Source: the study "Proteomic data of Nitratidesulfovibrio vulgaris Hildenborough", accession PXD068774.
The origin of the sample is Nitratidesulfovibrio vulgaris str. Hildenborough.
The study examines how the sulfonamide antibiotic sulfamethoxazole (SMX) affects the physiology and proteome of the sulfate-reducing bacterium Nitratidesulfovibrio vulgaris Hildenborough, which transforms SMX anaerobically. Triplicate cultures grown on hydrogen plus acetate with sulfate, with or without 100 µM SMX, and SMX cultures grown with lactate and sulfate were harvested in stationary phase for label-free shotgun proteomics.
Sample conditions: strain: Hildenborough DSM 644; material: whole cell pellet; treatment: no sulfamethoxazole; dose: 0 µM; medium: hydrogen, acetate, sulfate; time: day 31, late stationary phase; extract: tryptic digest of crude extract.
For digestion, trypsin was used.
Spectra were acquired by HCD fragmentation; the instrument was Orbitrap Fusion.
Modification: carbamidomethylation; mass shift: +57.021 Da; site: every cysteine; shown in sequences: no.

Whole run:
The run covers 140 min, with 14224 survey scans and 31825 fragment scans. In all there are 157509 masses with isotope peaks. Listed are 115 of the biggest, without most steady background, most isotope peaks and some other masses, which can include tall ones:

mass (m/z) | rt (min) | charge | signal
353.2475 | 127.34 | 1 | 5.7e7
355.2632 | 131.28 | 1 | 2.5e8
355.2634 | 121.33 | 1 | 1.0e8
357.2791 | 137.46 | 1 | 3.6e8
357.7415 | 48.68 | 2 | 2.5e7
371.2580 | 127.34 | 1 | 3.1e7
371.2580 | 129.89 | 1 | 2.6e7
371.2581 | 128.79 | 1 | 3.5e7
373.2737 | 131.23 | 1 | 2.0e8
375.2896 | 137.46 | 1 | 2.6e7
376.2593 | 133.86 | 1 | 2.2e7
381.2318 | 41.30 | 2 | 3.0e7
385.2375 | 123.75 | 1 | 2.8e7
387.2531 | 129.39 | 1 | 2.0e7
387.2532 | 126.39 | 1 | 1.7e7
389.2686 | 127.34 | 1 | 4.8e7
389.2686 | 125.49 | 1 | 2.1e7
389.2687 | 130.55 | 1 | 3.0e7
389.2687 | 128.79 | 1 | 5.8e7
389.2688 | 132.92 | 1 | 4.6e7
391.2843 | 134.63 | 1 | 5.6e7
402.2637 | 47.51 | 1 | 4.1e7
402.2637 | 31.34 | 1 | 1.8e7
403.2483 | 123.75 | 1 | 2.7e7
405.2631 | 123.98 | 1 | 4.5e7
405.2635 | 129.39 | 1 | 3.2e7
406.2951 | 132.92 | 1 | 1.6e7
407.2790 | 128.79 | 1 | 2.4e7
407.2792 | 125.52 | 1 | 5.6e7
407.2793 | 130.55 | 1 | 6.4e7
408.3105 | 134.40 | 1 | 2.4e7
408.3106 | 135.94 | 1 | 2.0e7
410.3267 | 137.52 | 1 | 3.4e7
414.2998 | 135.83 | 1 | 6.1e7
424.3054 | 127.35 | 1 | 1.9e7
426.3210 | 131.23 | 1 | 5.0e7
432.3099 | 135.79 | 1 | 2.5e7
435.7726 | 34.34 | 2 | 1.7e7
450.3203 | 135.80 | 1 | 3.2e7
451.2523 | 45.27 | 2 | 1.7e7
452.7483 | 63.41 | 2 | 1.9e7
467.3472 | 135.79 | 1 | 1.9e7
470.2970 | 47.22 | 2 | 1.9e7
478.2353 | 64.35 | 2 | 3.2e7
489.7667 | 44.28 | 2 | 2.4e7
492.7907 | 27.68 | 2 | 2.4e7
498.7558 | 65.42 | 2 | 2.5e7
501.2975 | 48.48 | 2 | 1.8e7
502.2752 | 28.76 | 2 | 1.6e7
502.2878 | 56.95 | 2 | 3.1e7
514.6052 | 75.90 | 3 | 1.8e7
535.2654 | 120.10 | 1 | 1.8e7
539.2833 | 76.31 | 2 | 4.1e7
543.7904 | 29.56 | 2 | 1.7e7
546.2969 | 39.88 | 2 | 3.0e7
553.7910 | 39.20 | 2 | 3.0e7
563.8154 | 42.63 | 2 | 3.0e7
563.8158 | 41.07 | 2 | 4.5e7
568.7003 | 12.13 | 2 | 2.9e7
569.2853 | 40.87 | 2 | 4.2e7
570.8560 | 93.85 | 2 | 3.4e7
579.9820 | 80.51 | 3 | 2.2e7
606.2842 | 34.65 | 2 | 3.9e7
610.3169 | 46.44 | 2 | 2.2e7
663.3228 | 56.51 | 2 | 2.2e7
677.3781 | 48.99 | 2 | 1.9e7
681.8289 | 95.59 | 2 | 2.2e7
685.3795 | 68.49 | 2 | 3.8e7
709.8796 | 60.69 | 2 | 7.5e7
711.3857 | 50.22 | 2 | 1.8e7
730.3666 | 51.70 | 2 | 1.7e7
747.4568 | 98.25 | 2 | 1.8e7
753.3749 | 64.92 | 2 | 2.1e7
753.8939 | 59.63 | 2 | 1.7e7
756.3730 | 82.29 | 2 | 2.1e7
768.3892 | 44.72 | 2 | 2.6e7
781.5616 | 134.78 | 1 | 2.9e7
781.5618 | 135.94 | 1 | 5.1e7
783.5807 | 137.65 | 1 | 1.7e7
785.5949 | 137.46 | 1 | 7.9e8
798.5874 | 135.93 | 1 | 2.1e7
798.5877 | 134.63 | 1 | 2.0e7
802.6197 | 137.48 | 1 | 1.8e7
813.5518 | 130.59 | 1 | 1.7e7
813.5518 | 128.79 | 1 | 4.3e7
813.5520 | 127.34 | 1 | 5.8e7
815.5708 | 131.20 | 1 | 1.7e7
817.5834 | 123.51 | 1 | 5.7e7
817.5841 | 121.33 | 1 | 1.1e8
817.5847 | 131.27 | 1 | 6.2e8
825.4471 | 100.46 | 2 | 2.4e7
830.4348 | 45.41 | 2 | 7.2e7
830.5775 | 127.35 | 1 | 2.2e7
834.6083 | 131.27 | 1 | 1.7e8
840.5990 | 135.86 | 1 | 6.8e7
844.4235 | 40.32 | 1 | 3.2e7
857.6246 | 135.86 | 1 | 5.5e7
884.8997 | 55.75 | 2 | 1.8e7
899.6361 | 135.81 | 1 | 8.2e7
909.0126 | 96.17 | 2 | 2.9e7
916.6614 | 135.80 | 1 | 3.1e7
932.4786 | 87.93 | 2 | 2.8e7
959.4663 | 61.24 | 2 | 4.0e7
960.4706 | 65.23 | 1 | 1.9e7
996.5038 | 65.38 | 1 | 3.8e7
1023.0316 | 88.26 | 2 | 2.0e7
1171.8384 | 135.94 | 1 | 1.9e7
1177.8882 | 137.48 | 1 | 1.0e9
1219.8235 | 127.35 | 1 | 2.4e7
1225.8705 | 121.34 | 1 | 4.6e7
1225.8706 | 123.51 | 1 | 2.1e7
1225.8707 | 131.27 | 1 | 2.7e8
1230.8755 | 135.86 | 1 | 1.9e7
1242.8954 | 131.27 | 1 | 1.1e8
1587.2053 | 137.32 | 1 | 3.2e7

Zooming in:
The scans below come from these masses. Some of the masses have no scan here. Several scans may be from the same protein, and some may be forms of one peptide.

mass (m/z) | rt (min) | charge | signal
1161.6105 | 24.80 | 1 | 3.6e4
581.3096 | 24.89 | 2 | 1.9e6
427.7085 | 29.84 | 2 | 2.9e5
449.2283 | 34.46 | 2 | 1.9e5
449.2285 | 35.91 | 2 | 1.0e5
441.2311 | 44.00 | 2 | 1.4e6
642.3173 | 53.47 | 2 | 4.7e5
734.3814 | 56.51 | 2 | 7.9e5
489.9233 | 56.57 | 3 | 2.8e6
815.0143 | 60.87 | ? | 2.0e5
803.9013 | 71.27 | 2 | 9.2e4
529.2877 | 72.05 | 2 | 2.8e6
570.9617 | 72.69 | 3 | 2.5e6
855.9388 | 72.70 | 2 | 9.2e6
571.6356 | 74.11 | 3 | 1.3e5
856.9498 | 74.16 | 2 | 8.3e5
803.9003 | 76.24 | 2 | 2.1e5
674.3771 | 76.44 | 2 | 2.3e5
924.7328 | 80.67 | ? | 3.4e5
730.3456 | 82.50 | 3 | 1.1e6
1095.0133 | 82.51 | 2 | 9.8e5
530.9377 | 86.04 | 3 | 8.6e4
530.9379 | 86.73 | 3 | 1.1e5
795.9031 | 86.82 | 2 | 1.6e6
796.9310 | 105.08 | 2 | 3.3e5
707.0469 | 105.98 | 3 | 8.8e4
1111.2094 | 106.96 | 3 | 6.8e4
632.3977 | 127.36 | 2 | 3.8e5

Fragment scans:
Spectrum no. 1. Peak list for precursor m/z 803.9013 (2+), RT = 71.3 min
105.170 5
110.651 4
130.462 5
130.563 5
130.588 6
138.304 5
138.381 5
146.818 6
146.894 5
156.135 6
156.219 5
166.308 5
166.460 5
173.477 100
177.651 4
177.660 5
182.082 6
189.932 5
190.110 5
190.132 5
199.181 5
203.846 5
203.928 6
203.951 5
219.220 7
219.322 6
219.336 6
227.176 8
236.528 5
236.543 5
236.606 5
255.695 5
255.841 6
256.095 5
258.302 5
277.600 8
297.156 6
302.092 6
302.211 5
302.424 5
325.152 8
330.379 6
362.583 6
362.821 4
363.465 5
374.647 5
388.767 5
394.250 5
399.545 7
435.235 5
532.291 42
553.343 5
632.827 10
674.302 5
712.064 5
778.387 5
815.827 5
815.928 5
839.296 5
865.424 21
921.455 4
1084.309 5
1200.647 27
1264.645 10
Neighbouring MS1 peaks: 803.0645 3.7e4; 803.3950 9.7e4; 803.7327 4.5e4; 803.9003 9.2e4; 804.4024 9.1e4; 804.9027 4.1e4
Top hit: GPSTPFVM[Oxidation]ELPPYR (prob. 90%)
Protein: Ferrous iron transport protein B (feoB, Q728N2)
What each peak is: 325.152 = b(4)-H2O, 435.235 = y(3), 532.291 = y(4), 632.827 = y(10)^2+, 921.455 = y(7), 1200.647 = y(10)-CH4SO, 1264.645 = y(10)

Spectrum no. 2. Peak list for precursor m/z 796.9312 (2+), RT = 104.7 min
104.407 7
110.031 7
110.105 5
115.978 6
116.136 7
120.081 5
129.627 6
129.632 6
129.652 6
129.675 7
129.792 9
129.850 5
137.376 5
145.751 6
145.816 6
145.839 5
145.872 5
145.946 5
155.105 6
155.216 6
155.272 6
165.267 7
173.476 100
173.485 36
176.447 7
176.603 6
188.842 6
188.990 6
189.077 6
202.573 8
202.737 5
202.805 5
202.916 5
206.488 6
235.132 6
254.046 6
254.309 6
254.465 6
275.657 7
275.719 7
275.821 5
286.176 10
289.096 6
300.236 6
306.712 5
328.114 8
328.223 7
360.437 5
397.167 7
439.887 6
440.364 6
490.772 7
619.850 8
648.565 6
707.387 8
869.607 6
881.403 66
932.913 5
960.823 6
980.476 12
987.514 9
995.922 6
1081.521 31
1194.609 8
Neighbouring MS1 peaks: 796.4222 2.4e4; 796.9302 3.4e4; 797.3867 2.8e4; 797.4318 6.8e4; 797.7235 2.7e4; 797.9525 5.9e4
Top hit: LATLLTVPFMACGAK (prob. 90%)
Protein: Ferrous iron transport protein B (feoB, Q728N2)
What each peak is: 120.081 = imm(F), 286.176 = b(3), 289.096 = ACG internal, 328.223 = TLL internal, 881.403 = y(8), 980.476 = y(9), 1081.521 = y(10), 1194.609 = y(11)

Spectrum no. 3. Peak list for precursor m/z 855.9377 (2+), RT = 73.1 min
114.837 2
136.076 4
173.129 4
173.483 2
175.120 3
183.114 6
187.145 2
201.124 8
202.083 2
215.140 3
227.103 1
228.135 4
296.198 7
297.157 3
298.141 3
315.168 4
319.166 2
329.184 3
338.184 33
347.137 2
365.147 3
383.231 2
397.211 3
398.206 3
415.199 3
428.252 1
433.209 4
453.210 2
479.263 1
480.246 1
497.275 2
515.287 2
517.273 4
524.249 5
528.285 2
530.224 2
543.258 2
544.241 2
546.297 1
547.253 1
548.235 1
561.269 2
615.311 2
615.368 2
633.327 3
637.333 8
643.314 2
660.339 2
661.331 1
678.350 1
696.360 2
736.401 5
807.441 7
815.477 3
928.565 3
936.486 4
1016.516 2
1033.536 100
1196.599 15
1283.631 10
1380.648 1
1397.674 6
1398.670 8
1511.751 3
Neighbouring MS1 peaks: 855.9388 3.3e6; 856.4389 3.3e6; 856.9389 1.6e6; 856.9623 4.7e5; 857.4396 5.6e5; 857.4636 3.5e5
Top hit: VTLNSYPEAVIADYR (prob. 99%)
Protein: Ferrous iron transport protein B (feoB, Q728N2)
What each peak is: 136.076 = imm(Y), 173.129 = a(2), 175.120 = y(1), 183.114 = b(2)-H2O, 187.145 = TL-CO internal, 201.124 = b(2), 202.083 = NS internal, 215.140 = TL internal, 227.103 = PE internal, 228.135 = LN internal, 296.198 = b(3)-H2O, 297.157 = LNS-H2O internal, 298.141 = PEA internal, 315.168 = LNS internal, 329.184 = TLN internal, 338.184 = y(2), 347.137 = NSY-H2O internal, 365.147 = NSY internal, 397.211 = PEAV internal, 428.252 = b(4), 453.210 = y(3), 497.275 = b(5)-H2O, 515.287 = b(5), 517.273 = y(9)^2+, 524.249 = y(4), 637.333 = y(5), 660.339 = b(6)-H2O, 678.350 = b(6), 736.401 = y(6), 807.441 = y(7), 936.486 = y(8), 1016.516 = y(9)-NH3, 1033.536 = y(9), 1196.599 = y(10), 1283.631 = y(11), 1380.648 = y(12)-NH3, 1397.674 = y(12), 1398.670 = y(12) M+1

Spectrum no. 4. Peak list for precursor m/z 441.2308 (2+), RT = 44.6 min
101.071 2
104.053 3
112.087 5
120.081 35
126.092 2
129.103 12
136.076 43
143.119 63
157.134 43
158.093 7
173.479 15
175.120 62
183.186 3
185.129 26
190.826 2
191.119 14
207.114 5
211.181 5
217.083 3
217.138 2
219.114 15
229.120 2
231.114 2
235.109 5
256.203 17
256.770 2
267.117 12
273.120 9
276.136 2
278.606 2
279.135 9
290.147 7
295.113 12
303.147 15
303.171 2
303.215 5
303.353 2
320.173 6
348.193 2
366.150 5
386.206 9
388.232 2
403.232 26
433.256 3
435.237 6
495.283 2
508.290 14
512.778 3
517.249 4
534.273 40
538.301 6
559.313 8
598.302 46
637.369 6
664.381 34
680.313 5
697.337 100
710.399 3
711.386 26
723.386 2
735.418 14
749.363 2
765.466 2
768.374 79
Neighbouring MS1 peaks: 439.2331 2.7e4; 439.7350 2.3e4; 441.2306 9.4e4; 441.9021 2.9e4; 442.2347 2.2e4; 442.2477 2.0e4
Top hit: IAYMLDR (prob. 99%)
Protein: Ferrous iron transport protein B (feoB, Q728N2)
What each peak is: 104.053 = imm(M), 112.087 = imm(R-NH3), 136.076 = imm(Y), 157.134 = a(2), 158.093 = y(1)-NH3, 175.120 = y(1), 185.129 = b(2), 207.114 = AY-CO internal, 229.120 = LD internal, 235.109 = AY internal, 267.117 = YM-CO internal, 273.120 = y(2)-NH3, 290.147 = y(2), 295.113 = YM internal, 348.193 = b(3), 366.150 = AYM internal, 386.206 = y(3)-NH3, 403.232 = y(3), 517.249 = y(4)-NH3, 534.273 = y(4), 680.313 = y(5)-NH3, 697.337 = y(5), 768.374 = y(6)

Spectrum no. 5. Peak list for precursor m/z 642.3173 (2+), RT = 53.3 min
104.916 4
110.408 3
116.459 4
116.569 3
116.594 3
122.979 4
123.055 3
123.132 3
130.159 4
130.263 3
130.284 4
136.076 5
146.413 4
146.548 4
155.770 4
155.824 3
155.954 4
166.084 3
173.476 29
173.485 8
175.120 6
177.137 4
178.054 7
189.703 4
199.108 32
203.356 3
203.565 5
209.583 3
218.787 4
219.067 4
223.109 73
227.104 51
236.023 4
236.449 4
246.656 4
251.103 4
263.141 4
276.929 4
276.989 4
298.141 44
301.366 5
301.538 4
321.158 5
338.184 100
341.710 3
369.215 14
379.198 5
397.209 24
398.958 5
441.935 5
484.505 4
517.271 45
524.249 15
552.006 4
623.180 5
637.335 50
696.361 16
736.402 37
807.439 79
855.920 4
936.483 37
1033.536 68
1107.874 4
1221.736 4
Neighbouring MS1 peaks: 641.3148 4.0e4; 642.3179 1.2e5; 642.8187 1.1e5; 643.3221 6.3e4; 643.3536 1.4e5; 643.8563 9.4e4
Against scan 3, the neutral mass is about 427.24 Da lighter. The peaks in common include that scan's y(2), y(4), y(5), y(6), y(7), y(8), y(9) and y(9)^2+. Shifted by that mass: that scan's b(6) to 251.103 (b(2) here).
Top hit: SYPEAVIADYR (prob. 99%)
Protein: Ferrous iron transport protein B (feoB, Q728N2)
What each peak is: 136.076 = imm(Y), 175.120 = y(1), 199.108 = PE-CO internal, 223.109 = a(2), 227.104 = PE internal, 251.103 = b(2), 298.141 = PEA internal, 321.158 = y(2)-NH3, 338.184 = y(2), 397.209 = PEAV internal, 517.271 = y(9)^2+, 524.249 = y(4), 637.335 = y(5), 736.402 = y(6), 807.439 = y(7), 936.483 = y(8), 1033.536 = y(9)

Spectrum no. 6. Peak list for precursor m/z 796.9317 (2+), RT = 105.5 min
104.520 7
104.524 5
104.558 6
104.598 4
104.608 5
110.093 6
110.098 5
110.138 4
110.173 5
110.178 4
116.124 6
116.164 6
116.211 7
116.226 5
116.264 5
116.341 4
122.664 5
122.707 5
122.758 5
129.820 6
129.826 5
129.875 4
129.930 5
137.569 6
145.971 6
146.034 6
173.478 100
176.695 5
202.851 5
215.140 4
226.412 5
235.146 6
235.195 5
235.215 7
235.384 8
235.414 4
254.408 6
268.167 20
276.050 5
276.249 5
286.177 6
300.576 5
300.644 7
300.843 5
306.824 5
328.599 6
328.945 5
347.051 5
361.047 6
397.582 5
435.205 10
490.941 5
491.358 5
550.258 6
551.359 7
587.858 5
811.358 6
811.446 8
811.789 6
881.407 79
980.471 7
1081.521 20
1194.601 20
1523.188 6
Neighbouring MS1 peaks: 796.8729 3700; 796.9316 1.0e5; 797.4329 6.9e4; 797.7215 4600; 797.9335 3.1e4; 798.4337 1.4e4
Same precursor as scan 2. Shared peaks include scan 2's b(3), y(8), y(9), y(10) and y(11).
Top hit: LATLLTVPFMACGAK (prob. 90%)
Protein: Ferrous iron transport protein B (feoB, Q728N2)
What each peak is: 268.167 = b(3)-H2O, 286.177 = b(3), 435.205 = y(4), 881.407 = y(8), 980.471 = y(9), 1081.521 = y(10), 1194.601 = y(11)

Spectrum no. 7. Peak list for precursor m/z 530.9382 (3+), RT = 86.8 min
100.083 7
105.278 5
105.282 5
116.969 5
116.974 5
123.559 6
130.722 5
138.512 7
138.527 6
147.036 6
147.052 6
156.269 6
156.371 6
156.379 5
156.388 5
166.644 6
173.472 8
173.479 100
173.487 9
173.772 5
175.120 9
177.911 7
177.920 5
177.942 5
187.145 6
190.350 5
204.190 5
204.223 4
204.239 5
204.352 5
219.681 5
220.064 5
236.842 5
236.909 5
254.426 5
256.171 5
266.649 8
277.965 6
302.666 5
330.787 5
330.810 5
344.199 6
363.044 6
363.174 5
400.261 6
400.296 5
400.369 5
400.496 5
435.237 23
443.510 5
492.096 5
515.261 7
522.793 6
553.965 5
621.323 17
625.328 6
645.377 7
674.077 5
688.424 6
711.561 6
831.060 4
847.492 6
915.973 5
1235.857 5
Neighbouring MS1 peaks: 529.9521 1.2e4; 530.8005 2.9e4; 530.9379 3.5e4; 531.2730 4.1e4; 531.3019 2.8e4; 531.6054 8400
Top hit: GPSTPFVMELPPYR (prob. 90%)
Protein: Ferrous iron transport protein B (feoB, Q728N2)
What each peak is: 175.120 = y(1), 266.649 = y(4)^2+, 435.237 = y(3), 515.261 = y(4)-NH3, 645.377 = y(5)

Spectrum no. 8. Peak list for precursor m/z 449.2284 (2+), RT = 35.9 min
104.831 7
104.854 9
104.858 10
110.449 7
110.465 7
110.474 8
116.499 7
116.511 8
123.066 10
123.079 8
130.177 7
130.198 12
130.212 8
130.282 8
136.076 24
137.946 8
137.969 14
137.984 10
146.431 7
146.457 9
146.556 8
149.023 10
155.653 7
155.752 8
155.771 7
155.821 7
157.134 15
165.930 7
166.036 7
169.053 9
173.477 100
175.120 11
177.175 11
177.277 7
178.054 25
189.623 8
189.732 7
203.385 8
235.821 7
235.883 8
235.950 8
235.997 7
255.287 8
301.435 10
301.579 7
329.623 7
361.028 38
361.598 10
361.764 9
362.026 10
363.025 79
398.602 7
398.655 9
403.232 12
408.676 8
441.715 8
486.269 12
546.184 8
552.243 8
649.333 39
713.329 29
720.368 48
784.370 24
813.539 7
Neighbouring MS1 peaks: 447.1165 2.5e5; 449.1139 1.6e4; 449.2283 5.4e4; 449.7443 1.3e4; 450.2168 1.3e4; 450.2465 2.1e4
Relative to scan 4, the neutral mass is about 16.00 Da heavier. Recurring here: that scan's y(1) and y(3). Shifted by that mass: scan 4's y(5) to 713.329, y(6) to 784.370.
Top hit: IAYM[Oxidation]LDR (prob. 90%)
Protein: Ferrous iron transport protein B (feoB, Q728N2)
What each peak is: 136.076 = imm(Y), 157.134 = a(2), 175.120 = y(1), 403.232 = y(3), 486.269 = y(4)-CH4SO, 649.333 = y(5)-CH4SO, 713.329 = y(5), 720.368 = y(6)-CH4SO, 784.370 = y(6)

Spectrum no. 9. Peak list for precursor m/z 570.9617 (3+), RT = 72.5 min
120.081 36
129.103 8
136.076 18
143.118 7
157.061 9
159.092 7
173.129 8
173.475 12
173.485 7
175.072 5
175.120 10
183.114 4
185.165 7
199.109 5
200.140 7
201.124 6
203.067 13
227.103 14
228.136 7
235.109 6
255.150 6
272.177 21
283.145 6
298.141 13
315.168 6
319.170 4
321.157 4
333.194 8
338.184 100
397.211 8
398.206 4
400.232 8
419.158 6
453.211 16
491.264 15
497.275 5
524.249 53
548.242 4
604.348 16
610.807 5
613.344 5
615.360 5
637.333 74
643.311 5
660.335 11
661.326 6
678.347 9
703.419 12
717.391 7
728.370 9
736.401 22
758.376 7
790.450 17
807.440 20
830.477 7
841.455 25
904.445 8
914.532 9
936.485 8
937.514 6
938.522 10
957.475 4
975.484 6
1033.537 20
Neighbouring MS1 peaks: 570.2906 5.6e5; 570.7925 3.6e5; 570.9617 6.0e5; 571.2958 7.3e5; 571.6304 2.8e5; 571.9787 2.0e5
The same neutral mass as scan 3, at another charge. Shared peaks include that scan's y(2), y(3), y(4), y(5), y(6), y(7), y(8) and y(9).
Top hit: VTLNSYPEAVIADYR (prob. 98%)
Protein: Ferrous iron transport protein B (feoB, Q728N2)
What each peak is: 136.076 = imm(Y), 173.129 = a(2), 175.120 = y(1), 183.114 = b(2)-H2O, 199.109 = PE-CO internal, 200.140 = LN-CO internal, 201.124 = b(2), 227.103 = PE internal, 228.136 = LN internal, 298.141 = PEA internal, 315.168 = LNS internal, 319.170 = y(5)^2+, 321.157 = y(2)-NH3, 338.184 = y(2), 397.211 = PEAV internal, 453.211 = y(3), 497.275 = b(5)-H2O, 524.249 = y(4), 637.333 = y(5), 660.335 = b(6)-H2O, 661.326 = b(6)-NH3, 678.347 = b(6), 736.401 = y(6), 758.376 = b(7)-NH3, 807.440 = y(7), 904.445 = b(8), 936.485 = y(8), 957.475 = b(9)-H2O, 975.484 = b(9), 1033.537 = y(9)

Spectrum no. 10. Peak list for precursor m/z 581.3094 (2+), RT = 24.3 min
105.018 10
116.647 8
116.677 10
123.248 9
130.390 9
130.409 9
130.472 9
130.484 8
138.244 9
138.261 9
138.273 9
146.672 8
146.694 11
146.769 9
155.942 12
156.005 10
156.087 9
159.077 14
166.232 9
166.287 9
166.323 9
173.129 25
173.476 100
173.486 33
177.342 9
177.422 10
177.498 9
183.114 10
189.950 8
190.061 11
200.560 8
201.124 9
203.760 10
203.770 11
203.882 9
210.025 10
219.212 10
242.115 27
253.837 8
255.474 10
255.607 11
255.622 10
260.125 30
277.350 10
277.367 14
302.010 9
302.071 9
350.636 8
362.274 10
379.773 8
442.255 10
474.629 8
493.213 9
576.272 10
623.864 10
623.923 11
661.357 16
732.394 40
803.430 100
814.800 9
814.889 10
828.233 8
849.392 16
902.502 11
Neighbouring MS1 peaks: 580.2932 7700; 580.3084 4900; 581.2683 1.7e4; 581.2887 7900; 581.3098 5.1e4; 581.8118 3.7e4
Top hit: SATVAASIEQGK (prob. 90%)
Protein: Ferrous iron transport protein B (feoB, Q728N2)
What each peak is: 159.077 = b(2), 242.115 = b(3)-H2O, 260.125 = b(3), 661.357 = y(6), 732.394 = y(7), 803.430 = y(8), 902.502 = y(9)

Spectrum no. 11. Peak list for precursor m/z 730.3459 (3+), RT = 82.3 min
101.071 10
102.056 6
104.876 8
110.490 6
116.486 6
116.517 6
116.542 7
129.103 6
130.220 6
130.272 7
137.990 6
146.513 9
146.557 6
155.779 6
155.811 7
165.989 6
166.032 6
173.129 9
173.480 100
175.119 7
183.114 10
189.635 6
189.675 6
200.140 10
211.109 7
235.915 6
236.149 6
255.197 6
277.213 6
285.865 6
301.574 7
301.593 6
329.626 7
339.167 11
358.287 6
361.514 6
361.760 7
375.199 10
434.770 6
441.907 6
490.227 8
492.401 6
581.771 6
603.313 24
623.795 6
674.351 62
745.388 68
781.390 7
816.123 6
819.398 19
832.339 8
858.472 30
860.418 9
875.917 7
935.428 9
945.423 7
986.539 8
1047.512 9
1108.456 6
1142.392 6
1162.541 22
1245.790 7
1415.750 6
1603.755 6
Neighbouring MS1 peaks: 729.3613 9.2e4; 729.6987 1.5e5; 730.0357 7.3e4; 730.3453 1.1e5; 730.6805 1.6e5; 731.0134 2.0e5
Top hit: EAGQDTTELEEQLAALDAER (prob. 99%)
Protein: Ferrous iron transport protein B (feoB, Q728N2)
What each peak is: 101.071 = imm(Q), 102.056 = a(1), 175.119 = y(1), 375.199 = y(3), 490.227 = y(4), 603.313 = y(5), 674.351 = y(6), 745.388 = y(7), 832.339 = b(8), 858.472 = y(8), 945.423 = b(9), 986.539 = y(9)

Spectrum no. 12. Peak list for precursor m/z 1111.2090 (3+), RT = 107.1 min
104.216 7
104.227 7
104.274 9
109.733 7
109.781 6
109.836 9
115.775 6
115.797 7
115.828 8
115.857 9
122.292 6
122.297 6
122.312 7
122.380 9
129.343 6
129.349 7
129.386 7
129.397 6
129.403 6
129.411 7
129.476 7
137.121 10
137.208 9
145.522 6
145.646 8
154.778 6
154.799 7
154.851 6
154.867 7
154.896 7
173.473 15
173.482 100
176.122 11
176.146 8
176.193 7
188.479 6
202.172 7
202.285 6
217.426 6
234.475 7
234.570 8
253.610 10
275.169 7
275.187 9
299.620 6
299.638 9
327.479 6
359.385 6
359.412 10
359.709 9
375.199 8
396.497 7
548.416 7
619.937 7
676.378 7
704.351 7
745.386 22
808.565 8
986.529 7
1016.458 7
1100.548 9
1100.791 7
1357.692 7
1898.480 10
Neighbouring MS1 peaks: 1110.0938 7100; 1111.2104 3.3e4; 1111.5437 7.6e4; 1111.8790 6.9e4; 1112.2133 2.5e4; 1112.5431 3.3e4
Relative to scan 11, the neutral mass is about 1142.59 Da heavier. The peaks in common include scan 11's y(3), y(7) and y(9).
Top hit: SATVAASIEQGKEAGQDTTELEEQLAALDAER (prob. 60%); or something else (prob. 40%)
Protein: Ferrous iron transport protein B (feoB, Q728N2), if the peptide is right
What each peak is: 375.199 = y(3), 745.386 = y(7), 986.529 = y(9), 1357.692 = y(12)

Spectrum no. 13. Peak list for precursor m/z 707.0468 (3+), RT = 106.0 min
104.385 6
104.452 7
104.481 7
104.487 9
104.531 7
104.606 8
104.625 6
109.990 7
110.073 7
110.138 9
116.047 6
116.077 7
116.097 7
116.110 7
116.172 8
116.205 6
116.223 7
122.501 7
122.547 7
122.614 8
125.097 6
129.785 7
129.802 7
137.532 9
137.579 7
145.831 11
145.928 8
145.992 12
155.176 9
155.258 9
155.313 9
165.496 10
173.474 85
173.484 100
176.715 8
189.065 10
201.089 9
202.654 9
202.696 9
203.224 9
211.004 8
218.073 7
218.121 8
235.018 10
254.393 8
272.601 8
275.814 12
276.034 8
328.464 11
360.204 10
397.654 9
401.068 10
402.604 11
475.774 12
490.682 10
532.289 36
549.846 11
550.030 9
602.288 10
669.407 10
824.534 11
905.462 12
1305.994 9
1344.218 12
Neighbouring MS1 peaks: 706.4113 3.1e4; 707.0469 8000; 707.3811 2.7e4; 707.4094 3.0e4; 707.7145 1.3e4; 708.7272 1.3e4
Top hit: STVIKGPSTPFVMELPPYR (prob. 45%); or something else (prob. 55%)
Protein: Ferrous iron transport protein B (feoB, Q728N2), if the peptide is right
What each peak is: 218.121 = y(3)^2+, 475.774 = b(10)-H2O^2+, 532.289 = y(4), 905.462 = y(7)

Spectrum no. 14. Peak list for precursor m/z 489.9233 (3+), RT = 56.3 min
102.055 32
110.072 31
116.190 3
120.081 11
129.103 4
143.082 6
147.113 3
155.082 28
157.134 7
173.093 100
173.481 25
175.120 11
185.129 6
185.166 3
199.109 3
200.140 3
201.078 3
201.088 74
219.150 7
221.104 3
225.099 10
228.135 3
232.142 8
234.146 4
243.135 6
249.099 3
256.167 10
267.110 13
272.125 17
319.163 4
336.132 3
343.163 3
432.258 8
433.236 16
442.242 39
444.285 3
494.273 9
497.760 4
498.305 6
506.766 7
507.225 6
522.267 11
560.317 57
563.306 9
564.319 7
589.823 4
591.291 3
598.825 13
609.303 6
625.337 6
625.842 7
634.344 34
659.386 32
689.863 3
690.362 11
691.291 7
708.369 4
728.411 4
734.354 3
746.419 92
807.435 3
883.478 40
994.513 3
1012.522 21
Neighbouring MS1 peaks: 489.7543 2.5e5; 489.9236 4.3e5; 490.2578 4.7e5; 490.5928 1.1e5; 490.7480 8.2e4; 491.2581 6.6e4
Top hit: AEAALEHSVAGSIGR (prob. 99%)
Protein: Ferrous iron transport protein B (feoB, Q728N2)
What each peak is: 102.055 = imm(E), 110.072 = imm(H), 143.082 = AA internal, 157.134 = AL-CO internal, 173.093 = a(2), 175.120 = y(1), 185.129 = AL internal, 201.088 = b(2), 225.099 = HS internal, 228.135 = VAG internal, 232.142 = y(2), 243.135 = LE internal, 249.099 = EH-H2O internal, 256.167 = AAL internal, 267.110 = EH internal, 272.125 = b(3), 343.163 = b(4), 432.258 = y(4), 433.236 = y(9)-H2O^2+, 442.242 = y(9)^2+, 497.760 = y(10)-H2O^2+, 506.766 = y(10)^2+, 560.317 = y(6), 563.306 = y(11)^2+, 589.823 = y(12)-H2O^2+, 598.825 = y(12)^2+, 625.337 = y(13)-H2O^2+, 625.842 = y(13)-H2O^2+ M+1, 634.344 = y(13)^2+, 659.386 = y(7), 689.863 = y(14)-H2O^2+, 728.411 = y(8)-H2O, 746.419 = y(8), 883.478 = y(9), 994.513 = y(10)-H2O, 1012.522 = y(10)

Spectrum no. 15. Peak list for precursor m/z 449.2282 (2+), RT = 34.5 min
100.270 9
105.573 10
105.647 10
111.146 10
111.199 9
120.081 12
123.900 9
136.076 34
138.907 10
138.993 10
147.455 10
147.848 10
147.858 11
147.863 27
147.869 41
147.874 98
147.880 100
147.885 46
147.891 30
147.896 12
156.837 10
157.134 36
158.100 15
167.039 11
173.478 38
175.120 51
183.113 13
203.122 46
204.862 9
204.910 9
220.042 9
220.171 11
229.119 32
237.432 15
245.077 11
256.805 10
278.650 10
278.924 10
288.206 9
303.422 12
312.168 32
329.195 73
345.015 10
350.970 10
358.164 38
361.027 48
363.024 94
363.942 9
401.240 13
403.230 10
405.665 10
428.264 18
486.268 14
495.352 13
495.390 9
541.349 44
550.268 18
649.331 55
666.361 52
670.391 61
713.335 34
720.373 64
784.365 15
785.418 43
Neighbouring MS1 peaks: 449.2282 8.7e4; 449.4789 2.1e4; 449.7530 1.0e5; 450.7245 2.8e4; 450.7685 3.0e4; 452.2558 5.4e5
Same precursor as scan 8. The peaks in common include scan 8's y(1), y(3), y(5) and y(6).
Top hit: IAYM[Oxidation]LDR (prob. 90%)
Protein: Ferrous iron transport protein B (feoB, Q728N2)
What each peak is: 136.076 = imm(Y), 157.134 = a(2), 175.120 = y(1), 403.230 = y(3), 486.268 = y(4)-CH4SO, 550.268 = y(4), 649.331 = y(5)-CH4SO, 713.335 = y(5), 720.373 = y(6)-CH4SO, 784.365 = y(6)
Likely interfering peptide: LDELVPGR, charge 2, m/z 449.75; its peaks: 229.119 = b(2), 329.195 = y(3), 358.164 = b(3), 428.264 = y(4), 541.349 = y(5), 670.391 = y(6), 785.418 = y(7)

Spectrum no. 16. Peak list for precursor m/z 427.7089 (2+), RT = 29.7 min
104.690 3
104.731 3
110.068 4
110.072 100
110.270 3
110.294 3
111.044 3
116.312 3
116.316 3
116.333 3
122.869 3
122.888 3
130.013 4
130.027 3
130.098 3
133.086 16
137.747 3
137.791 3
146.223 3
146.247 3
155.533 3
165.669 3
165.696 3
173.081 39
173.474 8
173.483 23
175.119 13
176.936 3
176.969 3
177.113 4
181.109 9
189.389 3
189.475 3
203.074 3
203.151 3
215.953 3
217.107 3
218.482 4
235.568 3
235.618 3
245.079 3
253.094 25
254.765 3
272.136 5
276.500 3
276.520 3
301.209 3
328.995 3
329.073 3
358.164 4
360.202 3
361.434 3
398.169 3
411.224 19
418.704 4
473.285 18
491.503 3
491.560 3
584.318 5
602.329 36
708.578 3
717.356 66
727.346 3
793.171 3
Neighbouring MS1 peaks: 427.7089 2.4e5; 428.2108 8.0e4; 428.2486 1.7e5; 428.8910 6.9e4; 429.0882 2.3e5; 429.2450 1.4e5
Top hit: HDELANR (prob. 99%)
Protein: Ferrous iron transport protein B (feoB, Q728N2)
What each peak is: 110.072 = imm(H), 175.119 = y(1), 245.079 = DE internal, 253.094 = b(2), 272.136 = y(2)-NH3, 358.164 = DEL internal, 360.202 = y(3), 418.704 = prec-H2O^2+, 473.285 = y(4), 584.318 = y(5)-H2O, 602.329 = y(5), 717.356 = y(6)

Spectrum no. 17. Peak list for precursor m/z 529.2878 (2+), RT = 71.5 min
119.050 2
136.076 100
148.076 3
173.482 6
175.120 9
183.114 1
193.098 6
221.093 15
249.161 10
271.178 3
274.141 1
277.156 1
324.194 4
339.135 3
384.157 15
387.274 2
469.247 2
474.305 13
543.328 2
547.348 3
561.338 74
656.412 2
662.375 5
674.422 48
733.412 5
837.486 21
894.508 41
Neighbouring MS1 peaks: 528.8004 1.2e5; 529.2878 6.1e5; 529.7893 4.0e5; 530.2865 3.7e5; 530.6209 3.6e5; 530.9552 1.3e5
Top hit: YGYISSVLR (prob. 99%)
Protein: Ferrous iron transport protein B (feoB, Q728N2)
What each peak is: 136.076 = imm(Y), 175.120 = y(1), 193.098 = a(2), 221.093 = b(2), 249.161 = YI-CO internal, 271.178 = y(2)-NH3, 274.141 = SSV internal, 277.156 = YI internal, 384.157 = b(3), 387.274 = y(3), 474.305 = y(4), 543.328 = y(5)-H2O, 561.338 = y(5), 656.412 = y(6)-H2O, 674.422 = y(6), 837.486 = y(7), 894.508 = y(8)

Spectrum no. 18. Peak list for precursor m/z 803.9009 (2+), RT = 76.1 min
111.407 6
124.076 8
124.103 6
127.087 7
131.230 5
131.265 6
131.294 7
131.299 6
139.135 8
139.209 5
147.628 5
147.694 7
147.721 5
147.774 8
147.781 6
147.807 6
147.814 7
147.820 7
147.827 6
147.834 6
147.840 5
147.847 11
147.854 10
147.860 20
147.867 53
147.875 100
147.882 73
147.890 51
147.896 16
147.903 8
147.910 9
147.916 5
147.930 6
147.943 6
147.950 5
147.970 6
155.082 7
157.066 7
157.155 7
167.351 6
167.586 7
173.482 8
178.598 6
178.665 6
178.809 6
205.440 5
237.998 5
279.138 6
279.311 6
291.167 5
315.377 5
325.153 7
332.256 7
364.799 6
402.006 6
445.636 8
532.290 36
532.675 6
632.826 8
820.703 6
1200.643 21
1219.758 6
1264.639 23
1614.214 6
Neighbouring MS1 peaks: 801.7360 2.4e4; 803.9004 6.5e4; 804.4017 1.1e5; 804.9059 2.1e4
Same precursor as scan 1, but 5 min later. The peaks in common include scan 1's y(4), y(10) and y(10)^2+.
Top hit: GPSTPFVM[Oxidation]ELPPYR (prob. 60%); or something else (prob. 40%)
Protein: Ferrous iron transport protein B (feoB, Q728N2), if the peptide is right
What each peak is: 127.087 = a(2), 155.082 = b(2), 325.153 = b(4)-H2O, 532.290 = y(4), 632.826 = y(10)^2+, 1200.643 = y(10)-CH4SO, 1264.639 = y(10)

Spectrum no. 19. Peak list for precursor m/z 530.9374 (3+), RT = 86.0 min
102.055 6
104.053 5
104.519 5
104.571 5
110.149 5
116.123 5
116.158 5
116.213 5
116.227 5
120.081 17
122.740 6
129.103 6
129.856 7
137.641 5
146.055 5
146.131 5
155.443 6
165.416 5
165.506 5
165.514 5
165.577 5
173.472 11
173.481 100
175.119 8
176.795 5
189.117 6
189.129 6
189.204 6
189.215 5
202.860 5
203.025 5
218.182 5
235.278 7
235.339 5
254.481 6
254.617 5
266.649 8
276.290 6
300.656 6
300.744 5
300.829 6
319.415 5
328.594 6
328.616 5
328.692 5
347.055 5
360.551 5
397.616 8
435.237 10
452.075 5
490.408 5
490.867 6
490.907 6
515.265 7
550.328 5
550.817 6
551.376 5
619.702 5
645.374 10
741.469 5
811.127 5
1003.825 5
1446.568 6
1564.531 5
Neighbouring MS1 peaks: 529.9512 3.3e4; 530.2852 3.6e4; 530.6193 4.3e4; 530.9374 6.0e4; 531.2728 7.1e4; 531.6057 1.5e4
Same precursor as scan 7. Shared peaks include scan 7's y(1), y(3), y(4)^2+ and y(5).
Top hit: GPSTPFVMELPPYR (prob. 90%)
Protein: Ferrous iron transport protein B (feoB, Q728N2)
What each peak is: 102.055 = imm(E), 104.053 = imm(M), 120.081 = imm(F), 175.119 = y(1), 266.649 = y(4)^2+, 435.237 = y(3), 515.265 = y(4)-NH3, 645.374 = y(5)

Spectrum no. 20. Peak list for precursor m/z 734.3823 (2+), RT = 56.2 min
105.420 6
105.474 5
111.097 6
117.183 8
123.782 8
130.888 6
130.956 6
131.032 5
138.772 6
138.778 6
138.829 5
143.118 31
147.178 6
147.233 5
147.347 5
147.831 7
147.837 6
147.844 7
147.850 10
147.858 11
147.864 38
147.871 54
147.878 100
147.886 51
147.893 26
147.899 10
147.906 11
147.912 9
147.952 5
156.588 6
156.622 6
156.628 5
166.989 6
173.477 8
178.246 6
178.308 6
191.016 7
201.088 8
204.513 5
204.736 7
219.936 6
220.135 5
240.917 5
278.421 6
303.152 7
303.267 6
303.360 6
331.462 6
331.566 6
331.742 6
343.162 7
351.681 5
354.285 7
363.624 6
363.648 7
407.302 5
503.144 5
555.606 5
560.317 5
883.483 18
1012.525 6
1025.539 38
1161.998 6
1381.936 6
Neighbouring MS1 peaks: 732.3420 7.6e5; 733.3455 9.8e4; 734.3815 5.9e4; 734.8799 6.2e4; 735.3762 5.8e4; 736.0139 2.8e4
The same neutral mass as scan 14, in a different charge state and at about the same time. Shared peaks include scan 14's b(2), b(4), y(6), y(9) and y(10).
Top hit: AEAALEHSVAGSIGR (prob. 90%)
Protein: Ferrous iron transport protein B (feoB, Q728N2)
What each peak is: 201.088 = b(2), 343.162 = b(4), 560.317 = y(6), 883.483 = y(9), 1012.525 = y(10)

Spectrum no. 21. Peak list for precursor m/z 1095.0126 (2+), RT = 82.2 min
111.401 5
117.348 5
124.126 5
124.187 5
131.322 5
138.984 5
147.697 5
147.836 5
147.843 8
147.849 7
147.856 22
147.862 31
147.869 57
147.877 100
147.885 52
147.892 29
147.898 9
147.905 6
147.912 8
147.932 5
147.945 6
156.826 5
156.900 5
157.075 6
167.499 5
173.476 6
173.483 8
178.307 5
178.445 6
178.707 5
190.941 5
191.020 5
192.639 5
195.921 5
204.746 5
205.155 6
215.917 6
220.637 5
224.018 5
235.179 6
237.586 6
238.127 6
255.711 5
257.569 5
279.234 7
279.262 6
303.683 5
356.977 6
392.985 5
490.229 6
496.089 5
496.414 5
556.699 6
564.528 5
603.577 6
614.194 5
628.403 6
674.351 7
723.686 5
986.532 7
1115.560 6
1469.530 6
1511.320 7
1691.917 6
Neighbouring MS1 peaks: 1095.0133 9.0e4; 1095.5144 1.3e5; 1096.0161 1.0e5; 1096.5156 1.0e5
The same neutral mass as scan 11, at another charge and at about the same time. The peaks in common include scan 11's y(4), y(6) and y(9).
Top hit: EAGQDTTELEEQLAALDAER (prob. 60%); or something else (prob. 40%)
Protein: Ferrous iron transport protein B (feoB, Q728N2), if the peptide is right
What each peak is: 490.229 = y(4), 674.351 = y(6), 986.532 = y(9), 1115.560 = y(10)

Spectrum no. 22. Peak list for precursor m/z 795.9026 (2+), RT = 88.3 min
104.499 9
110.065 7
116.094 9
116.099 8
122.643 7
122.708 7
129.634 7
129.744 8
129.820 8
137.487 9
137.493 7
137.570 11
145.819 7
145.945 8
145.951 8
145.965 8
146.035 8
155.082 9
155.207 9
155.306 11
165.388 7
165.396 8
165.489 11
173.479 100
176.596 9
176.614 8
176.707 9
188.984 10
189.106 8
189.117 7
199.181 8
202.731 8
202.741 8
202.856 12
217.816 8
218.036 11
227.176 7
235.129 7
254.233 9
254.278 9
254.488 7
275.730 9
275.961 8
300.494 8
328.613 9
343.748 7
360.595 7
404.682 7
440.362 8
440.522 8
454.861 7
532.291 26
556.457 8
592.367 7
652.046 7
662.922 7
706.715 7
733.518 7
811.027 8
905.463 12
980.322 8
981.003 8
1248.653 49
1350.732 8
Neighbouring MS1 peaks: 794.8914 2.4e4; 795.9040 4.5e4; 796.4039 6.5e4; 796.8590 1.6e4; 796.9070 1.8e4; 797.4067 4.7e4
Relative to scan 1, this peptide measures about 16.00 Da lighter. Recurring here: that scan's y(4). Moved by the same mass: that scan's y(7) to 905.463, y(10) to 1248.653.
Top hit: GPSTPFVMELPPYR (prob. 90%)
Protein: Ferrous iron transport protein B (feoB, Q728N2)
What each peak is: 155.082 = b(2), 532.291 = y(4), 905.463 = y(7), 1248.653 = y(10)

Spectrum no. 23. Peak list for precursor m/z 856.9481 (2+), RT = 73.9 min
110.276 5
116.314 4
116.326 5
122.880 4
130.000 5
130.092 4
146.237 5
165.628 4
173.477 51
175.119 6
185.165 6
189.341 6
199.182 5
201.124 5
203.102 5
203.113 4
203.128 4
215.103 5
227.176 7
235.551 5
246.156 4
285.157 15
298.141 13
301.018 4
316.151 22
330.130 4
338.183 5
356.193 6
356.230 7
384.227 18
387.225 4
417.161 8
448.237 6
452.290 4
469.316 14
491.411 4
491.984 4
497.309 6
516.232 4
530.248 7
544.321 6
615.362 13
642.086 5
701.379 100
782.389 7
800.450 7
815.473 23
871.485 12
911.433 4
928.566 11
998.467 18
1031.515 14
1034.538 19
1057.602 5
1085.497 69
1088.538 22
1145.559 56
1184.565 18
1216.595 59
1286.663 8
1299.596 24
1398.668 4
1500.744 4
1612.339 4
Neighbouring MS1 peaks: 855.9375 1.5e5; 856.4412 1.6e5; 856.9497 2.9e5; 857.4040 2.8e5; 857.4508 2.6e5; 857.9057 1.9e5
Top hit: IVGGGIAGGCAVPGVMAAR (prob. 99%)
Protein: Ferrous iron transport protein B (feoB, Q728N2)
What each peak is: 175.119 = y(1), 185.165 = a(2), 246.156 = y(2), 285.157 = GGGI internal, 356.230 = a(5), 384.227 = b(5), 448.237 = y(4), 469.316 = a(6), 497.309 = b(6), 701.379 = y(7), 800.450 = y(8), 871.485 = y(9), 1031.515 = y(10), 1088.538 = y(11), 1145.559 = y(12), 1216.595 = y(13), 1500.744 = y(17)

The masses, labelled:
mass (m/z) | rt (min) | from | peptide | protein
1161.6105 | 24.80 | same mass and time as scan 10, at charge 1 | SATVAASIEQGK | feoB
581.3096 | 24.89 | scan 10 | SATVAASIEQGK | feoB
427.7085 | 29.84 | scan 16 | HDELANR | feoB
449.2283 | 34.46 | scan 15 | IAYM[Oxidation]LDR | feoB
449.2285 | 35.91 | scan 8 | IAYM[Oxidation]LDR | feoB
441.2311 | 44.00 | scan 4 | IAYMLDR | feoB
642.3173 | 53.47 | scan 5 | SYPEAVIADYR | feoB
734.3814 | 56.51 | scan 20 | AEAALEHSVAGSIGR | feoB
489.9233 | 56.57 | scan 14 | AEAALEHSVAGSIGR | feoB
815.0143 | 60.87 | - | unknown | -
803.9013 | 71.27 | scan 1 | GPSTPFVM[Oxidation]ELPPYR | feoB
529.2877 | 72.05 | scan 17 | YGYISSVLR | feoB
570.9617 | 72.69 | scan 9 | VTLNSYPEAVIADYR | feoB
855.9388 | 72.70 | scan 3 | VTLNSYPEAVIADYR | feoB
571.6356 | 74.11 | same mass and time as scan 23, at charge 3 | IVGGGIAGGCAVPGVMAAR | feoB
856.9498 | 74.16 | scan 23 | IVGGGIAGGCAVPGVMAAR | feoB
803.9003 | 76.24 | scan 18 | GPSTPFVM[Oxidation]ELPPYR (uncertain) | feoB, if the peptide is right
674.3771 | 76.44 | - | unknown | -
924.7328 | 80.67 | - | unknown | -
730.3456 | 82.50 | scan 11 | EAGQDTTELEEQLAALDAER | feoB
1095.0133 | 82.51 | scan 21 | EAGQDTTELEEQLAALDAER (uncertain) | feoB, if the peptide is right
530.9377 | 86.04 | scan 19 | GPSTPFVMELPPYR | feoB
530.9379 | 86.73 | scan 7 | GPSTPFVMELPPYR | feoB
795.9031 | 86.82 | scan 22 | GPSTPFVMELPPYR | feoB
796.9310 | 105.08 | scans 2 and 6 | LATLLTVPFMACGAK | feoB
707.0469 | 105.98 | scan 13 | STVIKGPSTPFVMELPPYR (only a guess) | feoB, if the peptide is right
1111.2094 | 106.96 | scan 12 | SATVAASIEQGKEAGQDTTELEEQLAALDAER (uncertain) | feoB, if the peptide is right
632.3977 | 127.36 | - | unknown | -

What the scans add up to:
- Scans 1, 2, 3, 4, 5, 6, 7, 8, 9, 10, 11, 14, 15, 16, 17, 19, 20, 22 and 23: 11 peptides of Ferrous iron transport protein B (feoB, Q728N2). These scans cover residues 248-271, 278-284, 388-394, 410-428, 437-451, 496-509 and 563-609 of its 732 residues. Scans 12, 13, 18 and 21 may belong here too.